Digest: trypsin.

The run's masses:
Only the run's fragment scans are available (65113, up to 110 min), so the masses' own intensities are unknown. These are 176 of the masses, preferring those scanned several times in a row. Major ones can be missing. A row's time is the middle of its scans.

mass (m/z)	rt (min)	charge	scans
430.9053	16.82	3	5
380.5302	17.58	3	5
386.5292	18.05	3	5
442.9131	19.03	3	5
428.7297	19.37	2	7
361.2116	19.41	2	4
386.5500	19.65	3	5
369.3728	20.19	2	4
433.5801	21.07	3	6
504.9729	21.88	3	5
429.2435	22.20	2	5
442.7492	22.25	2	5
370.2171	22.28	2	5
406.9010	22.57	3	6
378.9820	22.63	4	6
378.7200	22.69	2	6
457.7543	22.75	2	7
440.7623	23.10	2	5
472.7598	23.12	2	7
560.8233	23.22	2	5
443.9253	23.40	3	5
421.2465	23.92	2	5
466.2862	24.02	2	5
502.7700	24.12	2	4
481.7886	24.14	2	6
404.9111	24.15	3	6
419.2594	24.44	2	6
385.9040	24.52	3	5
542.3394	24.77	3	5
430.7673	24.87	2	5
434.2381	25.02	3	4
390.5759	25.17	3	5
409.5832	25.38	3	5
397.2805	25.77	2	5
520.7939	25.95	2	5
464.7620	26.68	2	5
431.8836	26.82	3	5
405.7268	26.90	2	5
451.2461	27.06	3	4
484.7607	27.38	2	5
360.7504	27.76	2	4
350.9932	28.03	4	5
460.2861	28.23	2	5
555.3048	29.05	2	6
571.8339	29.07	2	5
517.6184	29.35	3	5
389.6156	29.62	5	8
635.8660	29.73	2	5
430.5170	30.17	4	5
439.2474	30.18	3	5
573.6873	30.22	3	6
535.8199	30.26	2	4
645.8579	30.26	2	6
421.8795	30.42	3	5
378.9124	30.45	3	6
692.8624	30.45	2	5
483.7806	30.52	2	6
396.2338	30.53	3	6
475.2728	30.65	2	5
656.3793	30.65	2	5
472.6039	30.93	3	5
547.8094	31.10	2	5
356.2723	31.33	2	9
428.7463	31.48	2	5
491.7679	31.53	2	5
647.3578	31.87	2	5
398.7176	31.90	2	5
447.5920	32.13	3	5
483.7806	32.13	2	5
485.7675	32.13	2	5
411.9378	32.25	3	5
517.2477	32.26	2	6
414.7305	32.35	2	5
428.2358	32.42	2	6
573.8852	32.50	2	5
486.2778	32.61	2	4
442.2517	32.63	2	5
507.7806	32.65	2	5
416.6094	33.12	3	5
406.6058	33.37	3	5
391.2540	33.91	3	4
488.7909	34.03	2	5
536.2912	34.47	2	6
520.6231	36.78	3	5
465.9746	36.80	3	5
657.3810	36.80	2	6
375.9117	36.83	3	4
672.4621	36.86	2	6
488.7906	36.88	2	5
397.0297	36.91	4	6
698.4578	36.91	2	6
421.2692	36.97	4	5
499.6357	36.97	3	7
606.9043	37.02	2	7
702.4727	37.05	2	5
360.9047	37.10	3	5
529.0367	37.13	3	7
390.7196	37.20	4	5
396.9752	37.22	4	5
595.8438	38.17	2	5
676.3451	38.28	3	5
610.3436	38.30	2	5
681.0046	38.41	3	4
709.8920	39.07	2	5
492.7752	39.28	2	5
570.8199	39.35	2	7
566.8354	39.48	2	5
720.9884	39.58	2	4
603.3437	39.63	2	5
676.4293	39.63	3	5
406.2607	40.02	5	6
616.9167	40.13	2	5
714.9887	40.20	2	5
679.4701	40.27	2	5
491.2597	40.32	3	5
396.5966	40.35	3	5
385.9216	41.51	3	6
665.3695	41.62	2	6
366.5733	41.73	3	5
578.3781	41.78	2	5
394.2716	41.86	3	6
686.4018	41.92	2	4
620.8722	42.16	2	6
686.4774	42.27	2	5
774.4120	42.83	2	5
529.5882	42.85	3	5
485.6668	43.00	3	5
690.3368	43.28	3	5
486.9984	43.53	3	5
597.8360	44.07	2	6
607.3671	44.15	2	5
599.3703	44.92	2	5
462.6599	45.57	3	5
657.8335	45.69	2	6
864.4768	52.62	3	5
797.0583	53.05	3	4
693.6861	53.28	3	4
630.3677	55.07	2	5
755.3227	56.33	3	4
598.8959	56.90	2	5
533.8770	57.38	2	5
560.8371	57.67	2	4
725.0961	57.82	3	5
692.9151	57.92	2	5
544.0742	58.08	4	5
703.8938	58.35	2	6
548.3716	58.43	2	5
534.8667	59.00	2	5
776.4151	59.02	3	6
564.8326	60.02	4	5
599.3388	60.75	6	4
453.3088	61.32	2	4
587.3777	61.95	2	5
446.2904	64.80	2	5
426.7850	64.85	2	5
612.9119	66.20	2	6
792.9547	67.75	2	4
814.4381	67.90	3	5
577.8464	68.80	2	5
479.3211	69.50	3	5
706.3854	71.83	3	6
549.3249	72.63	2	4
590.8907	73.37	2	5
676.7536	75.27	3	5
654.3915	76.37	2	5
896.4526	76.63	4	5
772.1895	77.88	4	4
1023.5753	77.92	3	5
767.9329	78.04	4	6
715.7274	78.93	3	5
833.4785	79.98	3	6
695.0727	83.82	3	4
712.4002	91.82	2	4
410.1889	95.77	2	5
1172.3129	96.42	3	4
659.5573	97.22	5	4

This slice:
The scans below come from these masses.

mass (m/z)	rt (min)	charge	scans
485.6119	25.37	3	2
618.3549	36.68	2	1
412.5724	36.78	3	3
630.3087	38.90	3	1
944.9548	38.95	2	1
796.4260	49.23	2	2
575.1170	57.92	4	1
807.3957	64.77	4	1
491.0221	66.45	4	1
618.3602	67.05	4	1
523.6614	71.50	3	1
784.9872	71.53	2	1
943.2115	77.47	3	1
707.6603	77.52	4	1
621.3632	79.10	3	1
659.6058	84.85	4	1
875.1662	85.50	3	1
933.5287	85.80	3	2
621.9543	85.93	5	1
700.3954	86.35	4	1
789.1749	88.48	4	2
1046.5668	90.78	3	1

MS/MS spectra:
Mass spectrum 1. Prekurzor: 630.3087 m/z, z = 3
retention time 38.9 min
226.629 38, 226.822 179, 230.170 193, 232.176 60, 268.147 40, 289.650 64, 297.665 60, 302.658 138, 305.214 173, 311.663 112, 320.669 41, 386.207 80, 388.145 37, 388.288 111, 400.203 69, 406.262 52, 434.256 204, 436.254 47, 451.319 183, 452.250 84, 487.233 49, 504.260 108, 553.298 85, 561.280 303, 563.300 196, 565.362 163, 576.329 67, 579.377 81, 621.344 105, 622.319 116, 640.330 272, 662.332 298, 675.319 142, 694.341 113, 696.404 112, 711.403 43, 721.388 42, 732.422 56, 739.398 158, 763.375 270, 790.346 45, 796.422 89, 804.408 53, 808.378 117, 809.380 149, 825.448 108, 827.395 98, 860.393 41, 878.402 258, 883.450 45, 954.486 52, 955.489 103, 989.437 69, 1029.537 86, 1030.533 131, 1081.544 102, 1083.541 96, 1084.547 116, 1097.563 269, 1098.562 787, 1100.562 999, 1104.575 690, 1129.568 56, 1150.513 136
Matched peaks: 504.260 is y4, 561.280 is y5, 662.332 is y6, 763.375 is y7, 878.402 is y8, 1150.513 is y11, 452.250 is b1, 553.298 is b2, 640.330 is b3, 739.398 is b4, 796.422 is b5, 883.450 is b6, 487.233 is y4-NH3, 860.393 is y8-H2O, 989.437 is y9-NH3, 576.329 is b3-CH4SO, 622.319 is b3-H2O, 721.388 is b4-H2O, 732.422 is b5-CH4SO, 711.403 is a4, 388.145 is int. GSQD, 305.214 is whole tag
Best candidate: (+304.21)-M(+15.99)TSVGSQDTTGPMTR (confidence 0.99)

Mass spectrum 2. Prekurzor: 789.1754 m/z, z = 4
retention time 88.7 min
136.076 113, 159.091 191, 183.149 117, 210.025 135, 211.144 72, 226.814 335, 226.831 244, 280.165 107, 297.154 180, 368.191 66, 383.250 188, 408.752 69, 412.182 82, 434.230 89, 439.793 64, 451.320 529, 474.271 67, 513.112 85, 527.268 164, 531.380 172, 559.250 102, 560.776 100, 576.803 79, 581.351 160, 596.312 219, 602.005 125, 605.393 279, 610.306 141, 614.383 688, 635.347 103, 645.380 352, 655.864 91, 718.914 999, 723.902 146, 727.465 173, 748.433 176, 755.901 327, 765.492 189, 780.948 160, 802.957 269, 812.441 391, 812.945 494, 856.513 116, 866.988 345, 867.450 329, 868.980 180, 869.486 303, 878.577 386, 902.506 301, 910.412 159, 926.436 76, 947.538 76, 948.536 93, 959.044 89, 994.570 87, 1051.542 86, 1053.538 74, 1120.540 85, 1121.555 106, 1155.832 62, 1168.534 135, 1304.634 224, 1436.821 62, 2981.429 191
Matched peaks: 910.412 is y8, 1120.540 is y10, 560.776 is y10 2+, 1304.634 is y12, 655.864 is b9 2+, 755.901 is b11 2+, 812.441 is b12 2+, 868.980 is b13 2+, 856.513 is b5-CH4SO, 902.506 is b5-H2O, 812.945 is b12 2+ iso1, 869.486 is b13 2+ iso1
Best candidate: (+304.21)-VQQM(+15.99)IHPGVEALLLPSPISVEMSAMR (confidence 0.90)

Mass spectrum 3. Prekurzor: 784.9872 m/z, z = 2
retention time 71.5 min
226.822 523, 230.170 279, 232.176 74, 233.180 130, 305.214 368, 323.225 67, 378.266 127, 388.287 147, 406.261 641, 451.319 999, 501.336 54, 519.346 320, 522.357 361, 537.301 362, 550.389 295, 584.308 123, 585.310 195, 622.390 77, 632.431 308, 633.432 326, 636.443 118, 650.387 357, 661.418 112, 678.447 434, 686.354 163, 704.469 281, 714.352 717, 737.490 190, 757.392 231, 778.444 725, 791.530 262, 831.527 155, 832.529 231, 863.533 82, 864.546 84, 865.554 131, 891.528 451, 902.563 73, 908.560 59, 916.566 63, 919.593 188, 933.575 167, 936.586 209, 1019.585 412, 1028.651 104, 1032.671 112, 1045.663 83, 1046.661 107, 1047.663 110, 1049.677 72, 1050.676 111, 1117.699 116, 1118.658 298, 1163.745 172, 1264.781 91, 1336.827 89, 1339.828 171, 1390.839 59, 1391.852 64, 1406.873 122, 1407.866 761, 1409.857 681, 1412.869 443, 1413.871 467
Matched peaks: 451.319 is y1, 550.389 is y2, 678.447 is y3, 791.530 is y4, 919.593 is y5, 1032.671 is y6, 406.261 is b1, 537.301 is b2, 650.387 is b3, 778.444 is b4, 891.528 is b5, 1019.585 is b6, 1118.658 is b7, 661.418 is y3-NH3, 902.563 is y5-NH3, 378.266 is a1, 622.390 is a3, 863.533 is a5, 305.214 is whole tag
Best candidate: (+304.21)-TMLQIQVK(+304.21) (confidence 0.99)
Likely also present: (+304.21)-TLLAQTIAK(+304.21), charge 2, m/z 784.01; its peaks: 519.346 is b2, 522.357 is y2, 632.431 is b3, 831.527 is b5, 864.546 is y5, 1045.663 is b7

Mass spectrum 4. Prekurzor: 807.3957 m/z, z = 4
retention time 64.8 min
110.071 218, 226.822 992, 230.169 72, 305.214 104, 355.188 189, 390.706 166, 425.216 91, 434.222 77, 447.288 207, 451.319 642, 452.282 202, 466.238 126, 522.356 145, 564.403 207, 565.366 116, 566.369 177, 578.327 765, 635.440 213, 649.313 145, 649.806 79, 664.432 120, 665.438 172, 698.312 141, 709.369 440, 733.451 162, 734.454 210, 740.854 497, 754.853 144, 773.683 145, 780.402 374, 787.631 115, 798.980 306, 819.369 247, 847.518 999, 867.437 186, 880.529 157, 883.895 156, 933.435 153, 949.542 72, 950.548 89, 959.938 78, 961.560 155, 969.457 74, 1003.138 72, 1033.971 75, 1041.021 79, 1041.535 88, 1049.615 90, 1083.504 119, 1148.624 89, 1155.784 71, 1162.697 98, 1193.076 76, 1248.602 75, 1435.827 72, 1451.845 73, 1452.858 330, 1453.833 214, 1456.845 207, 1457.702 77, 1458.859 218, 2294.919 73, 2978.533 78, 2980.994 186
Matched peaks: 451.319 is y1, 564.403 is y2, 635.440 is y3, 447.288 is b2, 578.327 is b3, 709.369 is b4, 780.402 is b5, 867.437 is b6, 1083.504 is b8, 110.071 is Imm-H, 305.214 is whole tag
Best candidate: (+304.21)-AAMMASSEGGM(+15.99)DIEEVAEHNPNAIK(+304.21) (confidence 0.90)

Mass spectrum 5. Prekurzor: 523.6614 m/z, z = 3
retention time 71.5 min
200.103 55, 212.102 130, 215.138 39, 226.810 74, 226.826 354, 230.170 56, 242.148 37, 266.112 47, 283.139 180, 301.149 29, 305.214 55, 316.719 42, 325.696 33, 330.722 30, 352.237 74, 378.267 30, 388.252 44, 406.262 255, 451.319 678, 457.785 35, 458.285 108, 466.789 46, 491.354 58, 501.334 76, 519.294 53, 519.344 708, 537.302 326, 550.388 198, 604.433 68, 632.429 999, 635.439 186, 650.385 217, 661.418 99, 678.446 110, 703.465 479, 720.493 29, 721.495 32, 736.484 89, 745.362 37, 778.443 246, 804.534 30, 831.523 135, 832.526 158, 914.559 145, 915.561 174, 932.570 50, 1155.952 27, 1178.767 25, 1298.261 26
Same neutral mass as scan 3, in a different charge state and at about the same time. The peaks in common include scan 3's b1, b2, b3, b4, y1, y2 and y3.
Matched peaks: 451.319 is y1, 550.388 is y2, 678.446 is y3, 406.262 is b1, 537.302 is b2, 650.385 is b3, 778.443 is b4, 661.418 is y3-NH3, 519.294 is b2-H2O, 378.267 is a1, 305.214 is whole tag
Best candidate: (+304.21)-TMLQIQVK(+304.21) (confidence 0.99)

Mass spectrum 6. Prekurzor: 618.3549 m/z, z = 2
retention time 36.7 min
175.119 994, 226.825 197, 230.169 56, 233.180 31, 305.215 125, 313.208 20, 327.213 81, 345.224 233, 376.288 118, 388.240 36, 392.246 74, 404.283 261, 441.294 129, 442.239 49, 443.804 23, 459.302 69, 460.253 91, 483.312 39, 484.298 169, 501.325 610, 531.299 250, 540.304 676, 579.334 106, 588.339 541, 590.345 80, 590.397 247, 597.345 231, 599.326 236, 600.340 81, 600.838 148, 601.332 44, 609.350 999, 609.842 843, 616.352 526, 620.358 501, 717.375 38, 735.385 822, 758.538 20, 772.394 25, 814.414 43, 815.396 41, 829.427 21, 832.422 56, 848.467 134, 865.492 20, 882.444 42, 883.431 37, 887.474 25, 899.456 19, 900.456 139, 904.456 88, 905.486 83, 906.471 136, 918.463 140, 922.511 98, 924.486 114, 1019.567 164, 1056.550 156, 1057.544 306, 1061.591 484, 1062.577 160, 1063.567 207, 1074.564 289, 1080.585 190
Matched peaks: 175.119 is y1, 388.240 is y3, 501.325 is y4, 616.352 is y5, 832.422 is y7, 404.283 is b1, 620.358 is b3, 735.385 is b4, 848.467 is b5, 905.486 is b6, 1061.591 is b7, 531.299 is b7 2+, 313.208 is y2-H2O, 483.312 is y4-H2O, 484.298 is y4-NH3, 599.326 is y5-NH3, 814.414 is y7-H2O, 815.396 is y7-NH3, 717.375 is b4-H2O, 887.474 is b6-H2O, 376.288 is a1, 609.350 is precursor-H2O 2+, 609.842 is precursor-NH3 2+, 327.213 is int. IGR, 442.239 is int. DIGR, 305.215 is whole tag
Best candidate: (+304.21)-VTDDIGRR (confidence 0.99)

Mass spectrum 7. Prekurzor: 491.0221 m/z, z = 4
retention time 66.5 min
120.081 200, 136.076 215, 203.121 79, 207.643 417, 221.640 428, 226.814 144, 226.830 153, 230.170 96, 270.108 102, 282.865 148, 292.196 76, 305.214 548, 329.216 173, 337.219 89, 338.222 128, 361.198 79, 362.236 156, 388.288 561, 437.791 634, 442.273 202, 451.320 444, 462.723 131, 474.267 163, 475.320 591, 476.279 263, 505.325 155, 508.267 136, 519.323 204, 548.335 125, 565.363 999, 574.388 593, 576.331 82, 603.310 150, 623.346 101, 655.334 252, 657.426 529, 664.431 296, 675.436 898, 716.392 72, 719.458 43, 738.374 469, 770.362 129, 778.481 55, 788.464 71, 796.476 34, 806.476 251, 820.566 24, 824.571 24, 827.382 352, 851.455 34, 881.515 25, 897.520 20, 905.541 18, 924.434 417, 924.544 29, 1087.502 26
Matched peaks: 361.198 is y2, 508.267 is y3, 655.334 is y4, 770.362 is y5, 827.382 is y6, 924.434 is y7, 462.723 is y7 2+, 1087.502 is y8, 442.273 is b1, 221.640 is b1 2+, 437.791 is b2 2+, 292.196 is b2 3+, 519.323 is b3 2+, 270.108 is int. PGD, 120.081 is Imm-F, 136.076 is Imm-Y, 305.214 is whole tag
Best candidate: (+304.21)-HK(+304.21)YPGDFFWR (confidence 0.99)
Likely also present: (+304.21)-GLVTMVNK(+304.21), charge 3, m/z 490.64; its peaks: 451.320 is y1, 475.320 is b2, 565.363 is y2, 574.388 is b3, 664.431 is y3, 675.436 is b4, 806.476 is b5, 905.541 is b6

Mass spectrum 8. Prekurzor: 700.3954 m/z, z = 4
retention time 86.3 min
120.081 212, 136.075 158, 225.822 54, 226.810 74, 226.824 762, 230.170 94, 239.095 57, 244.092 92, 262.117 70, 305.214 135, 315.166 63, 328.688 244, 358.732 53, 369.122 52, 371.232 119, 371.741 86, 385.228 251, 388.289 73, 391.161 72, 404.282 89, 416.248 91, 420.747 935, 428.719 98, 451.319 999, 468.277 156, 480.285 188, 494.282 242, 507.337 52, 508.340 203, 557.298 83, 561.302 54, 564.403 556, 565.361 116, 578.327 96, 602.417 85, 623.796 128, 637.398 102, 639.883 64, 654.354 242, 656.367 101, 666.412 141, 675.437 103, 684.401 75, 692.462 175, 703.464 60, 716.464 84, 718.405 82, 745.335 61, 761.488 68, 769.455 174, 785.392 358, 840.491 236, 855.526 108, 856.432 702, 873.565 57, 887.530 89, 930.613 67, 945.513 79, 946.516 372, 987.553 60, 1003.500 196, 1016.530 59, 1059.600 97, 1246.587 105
Matched peaks: 451.319 is y1, 637.398 is y2, 404.282 is b1, 602.417 is b3, 703.464 is b4, 873.565 is b6, 654.354 is y9-H2O 2+, 1059.600 is b8-H2O, 305.214 is whole tag
Best candidate: (+304.21)-VVVTGLGM(+15.99)LSPVGNTVESTWK(+304.21) (confidence 0.90)

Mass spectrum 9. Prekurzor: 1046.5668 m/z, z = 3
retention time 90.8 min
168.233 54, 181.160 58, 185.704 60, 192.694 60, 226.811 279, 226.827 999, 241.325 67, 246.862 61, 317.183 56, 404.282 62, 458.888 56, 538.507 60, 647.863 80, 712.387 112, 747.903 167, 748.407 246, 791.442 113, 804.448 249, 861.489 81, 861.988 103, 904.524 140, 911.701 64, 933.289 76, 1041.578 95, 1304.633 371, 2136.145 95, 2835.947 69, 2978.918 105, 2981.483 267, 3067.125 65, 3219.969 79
Against scan 2, this peptide measures about 15.99 Da lighter. Recurring here: scan 2's y12. Moved by the same mass, divided by the ion's charge: scan 2's b9 2+ to 647.863, b11 2+ to 747.903, b12 2+ to 804.448.
Matched peaks: 1304.633 is y12, 404.282 is b1, 791.442 is b4, 904.524 is b5, 1041.578 is b6, 647.863 is b9 2+, 712.387 is b10 2+, 747.903 is b11 2+, 804.448 is b12 2+, 748.407 is b11 2+ iso1
Best candidate: (+304.21)-VQQMIHPGVEALLLPSPISVEMSAMR (confidence 0.90)

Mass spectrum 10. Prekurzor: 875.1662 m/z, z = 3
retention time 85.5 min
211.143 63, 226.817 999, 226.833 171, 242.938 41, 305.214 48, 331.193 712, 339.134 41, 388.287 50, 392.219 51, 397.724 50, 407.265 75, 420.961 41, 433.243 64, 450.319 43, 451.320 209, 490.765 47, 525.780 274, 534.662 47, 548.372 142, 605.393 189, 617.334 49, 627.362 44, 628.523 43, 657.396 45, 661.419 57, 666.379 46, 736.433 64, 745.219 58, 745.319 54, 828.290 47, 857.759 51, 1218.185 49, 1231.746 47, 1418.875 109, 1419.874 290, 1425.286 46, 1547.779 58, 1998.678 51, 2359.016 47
Matched peaks: 451.320 is y1, 548.372 is y2, 605.393 is y3, 736.433 is y4, 1231.746 is y9, 666.379 is b3, 305.214 is whole tag
Best candidate: (+304.21)-M(+15.99)LTGAANAISAAPLITAMGPK(+304.21) (confidence 0.90)

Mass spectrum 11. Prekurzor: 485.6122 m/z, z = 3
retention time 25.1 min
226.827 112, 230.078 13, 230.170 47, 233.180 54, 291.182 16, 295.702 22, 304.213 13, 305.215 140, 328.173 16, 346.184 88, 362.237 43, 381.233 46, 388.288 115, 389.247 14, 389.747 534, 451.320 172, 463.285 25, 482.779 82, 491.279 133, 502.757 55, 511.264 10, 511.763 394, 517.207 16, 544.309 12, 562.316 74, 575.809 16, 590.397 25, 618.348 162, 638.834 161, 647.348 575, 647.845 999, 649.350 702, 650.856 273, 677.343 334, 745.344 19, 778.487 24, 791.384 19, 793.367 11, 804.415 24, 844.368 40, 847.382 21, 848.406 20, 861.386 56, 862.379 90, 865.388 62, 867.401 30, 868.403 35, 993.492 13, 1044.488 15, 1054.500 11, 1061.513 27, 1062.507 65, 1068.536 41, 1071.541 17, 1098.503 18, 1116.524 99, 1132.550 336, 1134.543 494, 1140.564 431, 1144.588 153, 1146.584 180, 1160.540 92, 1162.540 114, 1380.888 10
Matched peaks: 451.320 is y1, 304.213 is y2 2+, 778.487 is y4, 389.747 is y4 2+, 482.779 is y6 2+, 362.237 is b1, 491.279 is b2, 562.316 is b3, 677.343 is b4, 791.384 is b5, 848.406 is b6, 502.757 is b7 2+, 590.397 is y2-NH3, 295.702 is y2-NH3 2+, 381.233 is y4-NH3 2+, 544.309 is b3-H2O, 463.285 is a2, 649.350 is a4, 328.173 is int. NGR, 305.215 is whole tag
Best candidate: (+304.21)-GEADNGRK(+304.21) (confidence 0.99)

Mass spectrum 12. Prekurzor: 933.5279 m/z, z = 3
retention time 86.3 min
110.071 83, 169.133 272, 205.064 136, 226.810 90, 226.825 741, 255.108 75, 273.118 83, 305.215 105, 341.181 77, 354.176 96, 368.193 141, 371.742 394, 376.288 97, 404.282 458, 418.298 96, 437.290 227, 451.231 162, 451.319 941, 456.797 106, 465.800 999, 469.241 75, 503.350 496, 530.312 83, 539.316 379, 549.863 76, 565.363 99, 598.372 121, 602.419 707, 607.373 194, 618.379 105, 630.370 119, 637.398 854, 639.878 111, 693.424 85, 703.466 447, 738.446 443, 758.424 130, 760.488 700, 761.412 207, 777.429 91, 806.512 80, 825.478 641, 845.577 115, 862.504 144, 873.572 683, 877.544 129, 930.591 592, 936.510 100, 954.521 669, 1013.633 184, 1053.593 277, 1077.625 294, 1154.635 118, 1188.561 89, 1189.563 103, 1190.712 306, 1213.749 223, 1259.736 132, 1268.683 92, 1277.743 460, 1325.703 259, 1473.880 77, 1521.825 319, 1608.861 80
Same neutral mass as scan 8, at another charge and at about the same time. Recurring here: that scan's b1, b3, b4, b6, y1 and y2.
Matched peaks: 451.319 is y1, 637.398 is y2, 738.446 is y3, 825.478 is y4, 954.521 is y5, 1053.593 is y6, 1154.635 is y7, 1268.683 is y8, 1325.703 is y9, 1521.825 is y11, 761.412 is y11 2+, 1608.861 is y12, 404.282 is b1, 503.350 is b2, 602.419 is b3, 703.466 is b4, 760.488 is b5, 873.572 is b6, 930.591 is b7, 1077.625 is b8, 1190.712 is b9, 1277.743 is b10, 936.510 is y5-H2O, 1013.633 is b8-CH4SO, 1213.749 is b10-CH4SO, 1259.736 is b10-H2O, 376.288 is a1, 845.577 is a6, 205.064 is int. GM(+15.99), 255.108 is int. GNT-H2O, 273.118 is int. GNT, 341.181 is int. SPVG, 368.193 is int. PVGN, 469.241 is int. PVGNT, 305.215 is whole tag
Best candidate: (+304.21)-VVVTGLGM(+15.99)LSPVGNTVESTWK(+304.21) (confidence 0.99)

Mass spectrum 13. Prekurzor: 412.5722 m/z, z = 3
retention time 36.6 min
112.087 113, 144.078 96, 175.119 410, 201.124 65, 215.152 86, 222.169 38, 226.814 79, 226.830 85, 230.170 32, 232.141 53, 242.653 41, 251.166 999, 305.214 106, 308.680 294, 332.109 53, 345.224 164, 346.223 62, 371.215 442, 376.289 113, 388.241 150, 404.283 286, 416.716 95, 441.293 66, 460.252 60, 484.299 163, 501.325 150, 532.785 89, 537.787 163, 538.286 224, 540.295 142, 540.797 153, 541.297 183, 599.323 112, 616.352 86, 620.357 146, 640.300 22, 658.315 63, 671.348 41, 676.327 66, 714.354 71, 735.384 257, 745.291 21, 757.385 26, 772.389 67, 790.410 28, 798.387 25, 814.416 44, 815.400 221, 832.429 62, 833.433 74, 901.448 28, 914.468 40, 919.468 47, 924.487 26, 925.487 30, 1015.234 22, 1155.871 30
Same neutral mass as scan 6, at another charge and at about the same time. Recurring here: that scan's b1, b3, b4, y1, y3, y4, y5 and y7.
Matched peaks: 175.119 is y1, 388.241 is y3, 501.325 is y4, 251.166 is y4 2+, 616.352 is y5, 308.680 is y5 2+, 832.429 is y7, 416.716 is y7 2+, 404.283 is b1, 620.357 is b3, 735.384 is b4, 371.215 is y3-NH3, 484.299 is y4-NH3, 242.653 is y4-NH3 2+, 599.323 is y5-NH3, 714.354 is y6-NH3, 814.416 is y7-H2O, 815.400 is y7-NH3, 376.289 is a1, 332.109 is int. TDD, 112.087 is Imm-R-NH3, 305.214 is whole tag
Best candidate: (+304.21)-VTDDIGRR (confidence 0.99)

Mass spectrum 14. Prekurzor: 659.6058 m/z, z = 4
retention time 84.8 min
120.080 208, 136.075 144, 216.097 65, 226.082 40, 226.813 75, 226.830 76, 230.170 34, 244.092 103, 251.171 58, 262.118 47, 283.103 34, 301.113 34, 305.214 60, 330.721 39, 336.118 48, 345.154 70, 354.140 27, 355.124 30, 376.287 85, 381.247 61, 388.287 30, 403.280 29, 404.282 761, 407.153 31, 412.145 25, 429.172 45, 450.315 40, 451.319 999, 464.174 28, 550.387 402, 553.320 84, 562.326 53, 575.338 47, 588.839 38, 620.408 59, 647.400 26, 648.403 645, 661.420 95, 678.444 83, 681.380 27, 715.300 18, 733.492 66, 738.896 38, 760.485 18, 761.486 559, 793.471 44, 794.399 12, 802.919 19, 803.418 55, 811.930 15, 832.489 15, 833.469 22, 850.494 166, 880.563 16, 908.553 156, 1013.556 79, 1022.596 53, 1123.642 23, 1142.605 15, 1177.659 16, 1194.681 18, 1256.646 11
Matched peaks: 451.319 is y1, 550.387 is y2, 678.444 is y3, 793.471 is y4, 850.494 is y5, 1013.556 is y6, 1142.605 is y7, 1256.646 is y8, 404.282 is b1, 648.403 is b3, 761.486 is b4, 908.553 is b5, 1022.596 is b6, 1123.642 is b7, 1194.681 is b8, 661.420 is y3-NH3, 832.489 is y5-H2O, 833.469 is y5-NH3, 1177.659 is b8-NH3, 376.287 is a1, 620.408 is a3, 733.492 is a4, 880.563 is a5, 216.097 is int. NT, 226.082 is int. NE-H2O, 244.092 is int. NE, 262.118 is int. FN, 301.113 is int. GDQ, 336.118 is int. YGD, 407.153 is int. NEY, 429.172 is int. GQNE, 464.174 is int. NEYG, 120.080 is Imm-F, 136.075 is Imm-Y, 305.214 is whole tag
Best candidate: (+304.21)-VPFIFNTAGQNEYGDQVK(+304.21) (confidence 0.99)

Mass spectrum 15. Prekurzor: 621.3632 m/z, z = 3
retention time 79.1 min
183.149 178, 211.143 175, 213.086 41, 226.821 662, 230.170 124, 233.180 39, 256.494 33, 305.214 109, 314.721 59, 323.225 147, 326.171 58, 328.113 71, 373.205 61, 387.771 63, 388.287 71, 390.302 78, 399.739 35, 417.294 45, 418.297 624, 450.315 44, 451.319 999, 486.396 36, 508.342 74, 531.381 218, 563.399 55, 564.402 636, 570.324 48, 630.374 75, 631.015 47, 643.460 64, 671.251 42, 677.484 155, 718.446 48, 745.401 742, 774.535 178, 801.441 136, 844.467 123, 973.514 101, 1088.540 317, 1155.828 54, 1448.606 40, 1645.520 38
Matched peaks: 451.319 is y1, 564.402 is y2, 677.484 is y3, 774.535 is y4, 387.771 is y4 2+, 418.297 is b1, 630.374 is b3, 745.401 is b4, 844.467 is b5, 973.514 is b6, 1088.540 is b7, 390.302 is a1, 183.149 is int. PL-CO, 211.143 is int. PL, 213.086 is int. PD, 326.171 is int. DPL, 328.113 is int. PDD, 671.251 is int. PDDVED, 305.214 is whole tag
Best candidate: (+304.21)-LPDDVEDPLIK(+304.21) (confidence 0.99)

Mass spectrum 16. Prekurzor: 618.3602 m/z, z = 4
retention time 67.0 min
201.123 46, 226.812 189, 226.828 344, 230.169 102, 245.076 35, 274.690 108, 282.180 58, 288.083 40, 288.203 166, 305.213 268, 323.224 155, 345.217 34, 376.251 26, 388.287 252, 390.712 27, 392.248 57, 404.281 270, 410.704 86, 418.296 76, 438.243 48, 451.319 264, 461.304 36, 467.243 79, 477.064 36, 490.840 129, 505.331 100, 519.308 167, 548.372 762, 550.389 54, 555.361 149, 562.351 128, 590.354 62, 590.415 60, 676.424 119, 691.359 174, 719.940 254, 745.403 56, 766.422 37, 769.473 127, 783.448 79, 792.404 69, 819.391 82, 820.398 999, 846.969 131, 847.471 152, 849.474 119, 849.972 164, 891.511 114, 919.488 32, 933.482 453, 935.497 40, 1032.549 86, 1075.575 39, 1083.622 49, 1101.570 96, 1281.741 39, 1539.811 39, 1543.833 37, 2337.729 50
Matched peaks: 451.319 is y1, 548.372 is y2, 274.690 is y2 2+, 490.840 is y3 2+, 555.361 is y4 2+, 676.424 is y6 2+, 719.940 is y7 2+, 769.473 is y8 2+, 404.281 is b1, 519.308 is b2, 691.359 is b4, 820.398 is b5, 933.482 is b6, 1032.549 is b7, 1101.570 is b8-H2O, 792.404 is a5, 201.123 is int. SI, 245.076 is int. DE, 288.083 is int. N(+0.98)GD, 562.351 is int. EK(+304.21), 305.213 is whole tag
Best candidate: (+304.21)-VN(+0.98)GDEIVSIEEK(+304.21)PK(+304.21) (confidence 0.99)

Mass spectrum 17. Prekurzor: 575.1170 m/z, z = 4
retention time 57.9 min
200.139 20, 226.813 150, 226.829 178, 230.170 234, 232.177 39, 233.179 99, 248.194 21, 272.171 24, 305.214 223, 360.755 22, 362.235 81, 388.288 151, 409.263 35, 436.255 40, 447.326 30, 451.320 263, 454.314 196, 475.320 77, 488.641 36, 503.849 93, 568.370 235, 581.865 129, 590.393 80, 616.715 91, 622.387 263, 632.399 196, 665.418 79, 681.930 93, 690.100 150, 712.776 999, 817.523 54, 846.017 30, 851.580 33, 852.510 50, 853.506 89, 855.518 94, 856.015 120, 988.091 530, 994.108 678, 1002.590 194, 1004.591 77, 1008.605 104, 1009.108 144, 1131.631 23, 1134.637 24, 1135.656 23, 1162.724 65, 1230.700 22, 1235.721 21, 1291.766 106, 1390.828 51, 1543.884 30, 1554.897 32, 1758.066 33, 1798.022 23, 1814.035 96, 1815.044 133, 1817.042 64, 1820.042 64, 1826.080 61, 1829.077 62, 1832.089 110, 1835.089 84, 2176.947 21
Matched peaks: 451.320 is y1, 360.755 is y3 2+, 1162.724 is y7, 581.865 is y7 2+, 1291.766 is y8, 1390.828 is y9, 362.235 is b1, 475.320 is b2, 454.314 is b3 2+, 503.849 is b4 2+, 568.370 is b5 2+, 632.399 is b6 2+, 681.930 is b7 2+, 846.017 is b10 2+, 590.393 is y2-NH3, 817.523 is y4-NH3, 409.263 is y4-NH3 2+, 447.326 is a2, 305.214 is whole tag
Best candidate: (+304.21)-GIK(+304.21)VEQVTNLRK(+304.21) (confidence 0.99)

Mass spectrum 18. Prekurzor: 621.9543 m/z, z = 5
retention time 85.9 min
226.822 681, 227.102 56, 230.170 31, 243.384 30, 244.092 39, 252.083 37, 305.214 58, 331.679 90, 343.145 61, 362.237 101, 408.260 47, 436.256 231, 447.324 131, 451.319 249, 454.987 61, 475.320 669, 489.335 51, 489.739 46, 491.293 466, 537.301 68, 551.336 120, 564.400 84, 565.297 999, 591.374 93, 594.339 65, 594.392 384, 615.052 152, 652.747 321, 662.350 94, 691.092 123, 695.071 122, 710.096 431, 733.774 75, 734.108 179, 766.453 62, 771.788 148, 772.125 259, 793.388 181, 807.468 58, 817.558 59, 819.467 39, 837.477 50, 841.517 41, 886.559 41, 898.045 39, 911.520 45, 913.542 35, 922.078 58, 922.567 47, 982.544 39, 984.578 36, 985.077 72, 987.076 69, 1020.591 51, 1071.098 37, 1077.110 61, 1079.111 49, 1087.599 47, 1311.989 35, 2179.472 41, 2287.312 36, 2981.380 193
Matched peaks: 817.558 is y4, 454.987 is y6 3+, 886.559 is y9 2+, 591.374 is y9 3+, 922.078 is y10 2+, 615.052 is y10 3+, 652.747 is y11 3+, 691.092 is y12 3+, 710.096 is y13 3+, 733.774 is y14 3+, 771.788 is y15 3+, 436.256 is b1, 565.297 is b2, 662.350 is b3, 793.388 is b4, 408.260 is a1, 537.301 is a2, 244.092 is int. AGD, 343.145 is int. PMN, 305.214 is whole tag, 734.108 is y14 3+ iso1, 772.125 is y15 3+ iso1
Best candidate: (+304.21)-MEPMNAGDLAFFDK(+304.21)IPLK(+304.21)R (confidence 0.50); (+304.21)-MEPMNAGDIAFFDK(+304.21)IPLK(+304.21)R (confidence 0.50)
I/L variants: identical fragment masses.

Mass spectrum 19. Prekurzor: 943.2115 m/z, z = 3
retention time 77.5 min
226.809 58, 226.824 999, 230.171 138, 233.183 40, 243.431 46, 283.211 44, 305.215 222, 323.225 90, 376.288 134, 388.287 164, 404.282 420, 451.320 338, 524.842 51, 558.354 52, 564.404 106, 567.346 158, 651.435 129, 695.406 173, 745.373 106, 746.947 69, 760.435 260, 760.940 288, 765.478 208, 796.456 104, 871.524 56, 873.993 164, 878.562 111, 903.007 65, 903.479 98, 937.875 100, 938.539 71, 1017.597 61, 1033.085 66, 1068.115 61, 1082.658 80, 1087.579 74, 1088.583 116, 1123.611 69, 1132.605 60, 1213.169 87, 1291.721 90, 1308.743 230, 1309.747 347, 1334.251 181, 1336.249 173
Matched peaks: 451.320 is y1, 564.404 is y2, 651.435 is y3, 765.478 is y4, 878.562 is y5, 1082.658 is y7, 1308.743 is y9, 404.282 is b1, 567.346 is b2, 695.406 is b3, 796.456 is b4, 1087.579 is b6, 760.435 is b7 2+, 1132.605 is b14 2+, 1291.721 is y9-NH3, 1123.611 is b14-H2O 2+, 376.288 is a1, 305.215 is whole tag, 760.940 is b7 2+ iso1, 1309.747 is y9 iso1
Best candidate: (+304.21)-VYQTYQK(+304.21)PEGFINSLK(+304.21) (confidence 0.99)

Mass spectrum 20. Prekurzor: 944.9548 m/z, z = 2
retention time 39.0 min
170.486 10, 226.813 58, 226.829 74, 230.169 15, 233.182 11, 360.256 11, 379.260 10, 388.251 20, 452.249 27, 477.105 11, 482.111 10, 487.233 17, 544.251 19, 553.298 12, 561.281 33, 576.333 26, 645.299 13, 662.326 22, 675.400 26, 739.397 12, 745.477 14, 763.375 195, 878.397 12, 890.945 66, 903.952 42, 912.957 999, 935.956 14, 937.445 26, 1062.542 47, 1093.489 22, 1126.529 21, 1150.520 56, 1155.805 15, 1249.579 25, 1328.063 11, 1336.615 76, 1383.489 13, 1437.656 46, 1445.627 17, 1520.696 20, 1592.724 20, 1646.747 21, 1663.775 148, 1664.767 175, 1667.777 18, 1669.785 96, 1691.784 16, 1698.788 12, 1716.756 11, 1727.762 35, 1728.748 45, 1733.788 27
The same neutral mass as scan 1, at another charge and at about the same time. Shared peaks include that scan's b1, b2, b4, y5, y6, y7, y8 and y11.
Matched peaks: 561.281 is y5, 662.326 is y6, 763.375 is y7, 878.397 is y8, 1093.489 is y10, 1150.520 is y11, 1249.579 is y12, 1336.615 is y13, 1437.656 is y14, 452.249 is b1, 553.298 is b2, 739.397 is b4, 1126.529 is b8, 487.233 is y4-NH3, 544.251 is y5-NH3, 645.299 is y6-NH3, 576.333 is b3-CH4SO, 675.400 is b4-CH4SO, 1062.542 is b8-CH4SO, 912.957 is precursor-CH4SO 2+, 935.956 is precursor-H2O 2+
Best candidate: (+304.21)-M(+15.99)TSVGSQDTTGPMTR (confidence 0.99)

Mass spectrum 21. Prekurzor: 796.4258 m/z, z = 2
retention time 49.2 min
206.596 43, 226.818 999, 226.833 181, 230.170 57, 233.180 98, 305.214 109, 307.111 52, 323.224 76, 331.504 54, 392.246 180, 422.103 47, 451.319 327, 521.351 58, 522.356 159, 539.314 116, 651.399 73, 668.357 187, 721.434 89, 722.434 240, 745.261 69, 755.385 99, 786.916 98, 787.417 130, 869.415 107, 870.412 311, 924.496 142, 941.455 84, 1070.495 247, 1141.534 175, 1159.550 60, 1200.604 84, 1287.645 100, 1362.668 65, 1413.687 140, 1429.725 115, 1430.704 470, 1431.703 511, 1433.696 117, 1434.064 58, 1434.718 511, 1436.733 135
Matched peaks: 451.319 is y1, 522.356 is y2, 651.399 is y3, 722.434 is y4, 924.496 is y6, 1200.604 is y8, 392.246 is b1, 539.314 is b2, 668.357 is b3, 755.385 is b4, 870.412 is b5, 941.455 is b6, 1070.495 is b7, 1141.534 is b8, 787.417 is precursor-H2O 2+, 305.214 is whole tag
Best candidate: (+304.21)-SFESDAEAK(+304.21) (confidence 0.99)

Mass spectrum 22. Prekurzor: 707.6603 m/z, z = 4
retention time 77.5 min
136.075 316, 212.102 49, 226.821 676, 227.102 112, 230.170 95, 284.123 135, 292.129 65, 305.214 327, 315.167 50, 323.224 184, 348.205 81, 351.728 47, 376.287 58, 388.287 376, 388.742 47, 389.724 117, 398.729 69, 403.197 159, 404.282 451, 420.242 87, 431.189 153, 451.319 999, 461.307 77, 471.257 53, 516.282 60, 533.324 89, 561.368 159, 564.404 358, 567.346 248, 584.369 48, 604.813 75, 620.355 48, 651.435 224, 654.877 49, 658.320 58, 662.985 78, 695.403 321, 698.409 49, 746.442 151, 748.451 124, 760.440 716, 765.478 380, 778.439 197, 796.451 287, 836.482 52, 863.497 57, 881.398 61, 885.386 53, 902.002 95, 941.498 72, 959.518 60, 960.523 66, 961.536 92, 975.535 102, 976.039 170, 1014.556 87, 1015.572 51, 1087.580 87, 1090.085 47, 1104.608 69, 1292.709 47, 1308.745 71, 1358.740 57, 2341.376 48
Same neutral mass as scan 19, at another charge and at about the same time. Shared peaks include scan 19's b4, b6, b7 2+, y1, y2, y3, y4 and y9.
Matched peaks: 451.319 is y1, 564.404 is y2, 651.435 is y3, 765.478 is y4, 1308.745 is y9, 654.877 is y9 2+, 404.282 is b1, 567.346 is b2, 695.403 is b3, 796.451 is b4, 959.518 is b5, 1087.580 is b6, 760.440 is b7 2+, 902.002 is b10 2+, 975.535 is b11 2+, 748.451 is y4-NH3, 778.439 is b4-H2O, 941.498 is b5-H2O, 376.287 is a1, 227.102 is int. PE, 284.123 is int. PEG, 292.129 is int. YQ, 315.167 is int. INS, 431.189 is int. PEGF, 561.368 is int. QK(+304.21), 658.320 is int. PEGFIN, 136.075 is Imm-Y, 305.214 is whole tag, 960.523 is b5 iso1, 976.039 is b11 2+ iso1
Best candidate: (+304.21)-VYQTYQK(+304.21)PEGFINSLK(+304.21) (confidence 0.99)

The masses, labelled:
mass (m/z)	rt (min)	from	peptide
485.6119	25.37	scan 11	(+304.21)-GEADNGRK(+304.21)
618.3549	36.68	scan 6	(+304.21)-VTDDIGRR
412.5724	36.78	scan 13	(+304.21)-VTDDIGRR
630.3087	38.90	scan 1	(+304.21)-M(+15.99)TSVGSQDTTGPMTR
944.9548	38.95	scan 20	(+304.21)-M(+15.99)TSVGSQDTTGPMTR
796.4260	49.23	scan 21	(+304.21)-SFESDAEAK(+304.21)
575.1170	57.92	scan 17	(+304.21)-GIK(+304.21)VEQVTNLRK(+304.21)
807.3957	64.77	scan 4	(+304.21)-AAMMASSEGGM(+15.99)DIEEVAEHNPNAIK(+304.21)
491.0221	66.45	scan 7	(+304.21)-HK(+304.21)YPGDFFWR
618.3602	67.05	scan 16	(+304.21)-VN(+0.98)GDEIVSIEEK(+304.21)PK(+304.21)
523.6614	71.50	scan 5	(+304.21)-TMLQIQVK(+304.21)
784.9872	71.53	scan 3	(+304.21)-TMLQIQVK(+304.21)
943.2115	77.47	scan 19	(+304.21)-VYQTYQK(+304.21)PEGFINSLK(+304.21)
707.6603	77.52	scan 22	(+304.21)-VYQTYQK(+304.21)PEGFINSLK(+304.21)
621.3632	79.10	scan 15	(+304.21)-LPDDVEDPLIK(+304.21)
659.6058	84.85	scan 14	(+304.21)-VPFIFNTAGQNEYGDQVK(+304.21)
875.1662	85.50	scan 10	(+304.21)-M(+15.99)LTGAANAISAAPLITAMGPK(+304.21)
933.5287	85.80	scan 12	(+304.21)-VVVTGLGM(+15.99)LSPVGNTVESTWK(+304.21)
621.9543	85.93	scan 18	(+304.21)-MEPMNAGDLAFFDK(+304.21)IPLK(+304.21)R (I or L uncertain)
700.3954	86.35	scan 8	(+304.21)-VVVTGLGM(+15.99)LSPVGNTVESTWK(+304.21)
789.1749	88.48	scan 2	(+304.21)-VQQM(+15.99)IHPGVEALLLPSPISVEMSAMR
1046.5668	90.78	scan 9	(+304.21)-VQQMIHPGVEALLLPSPISVEMSAMR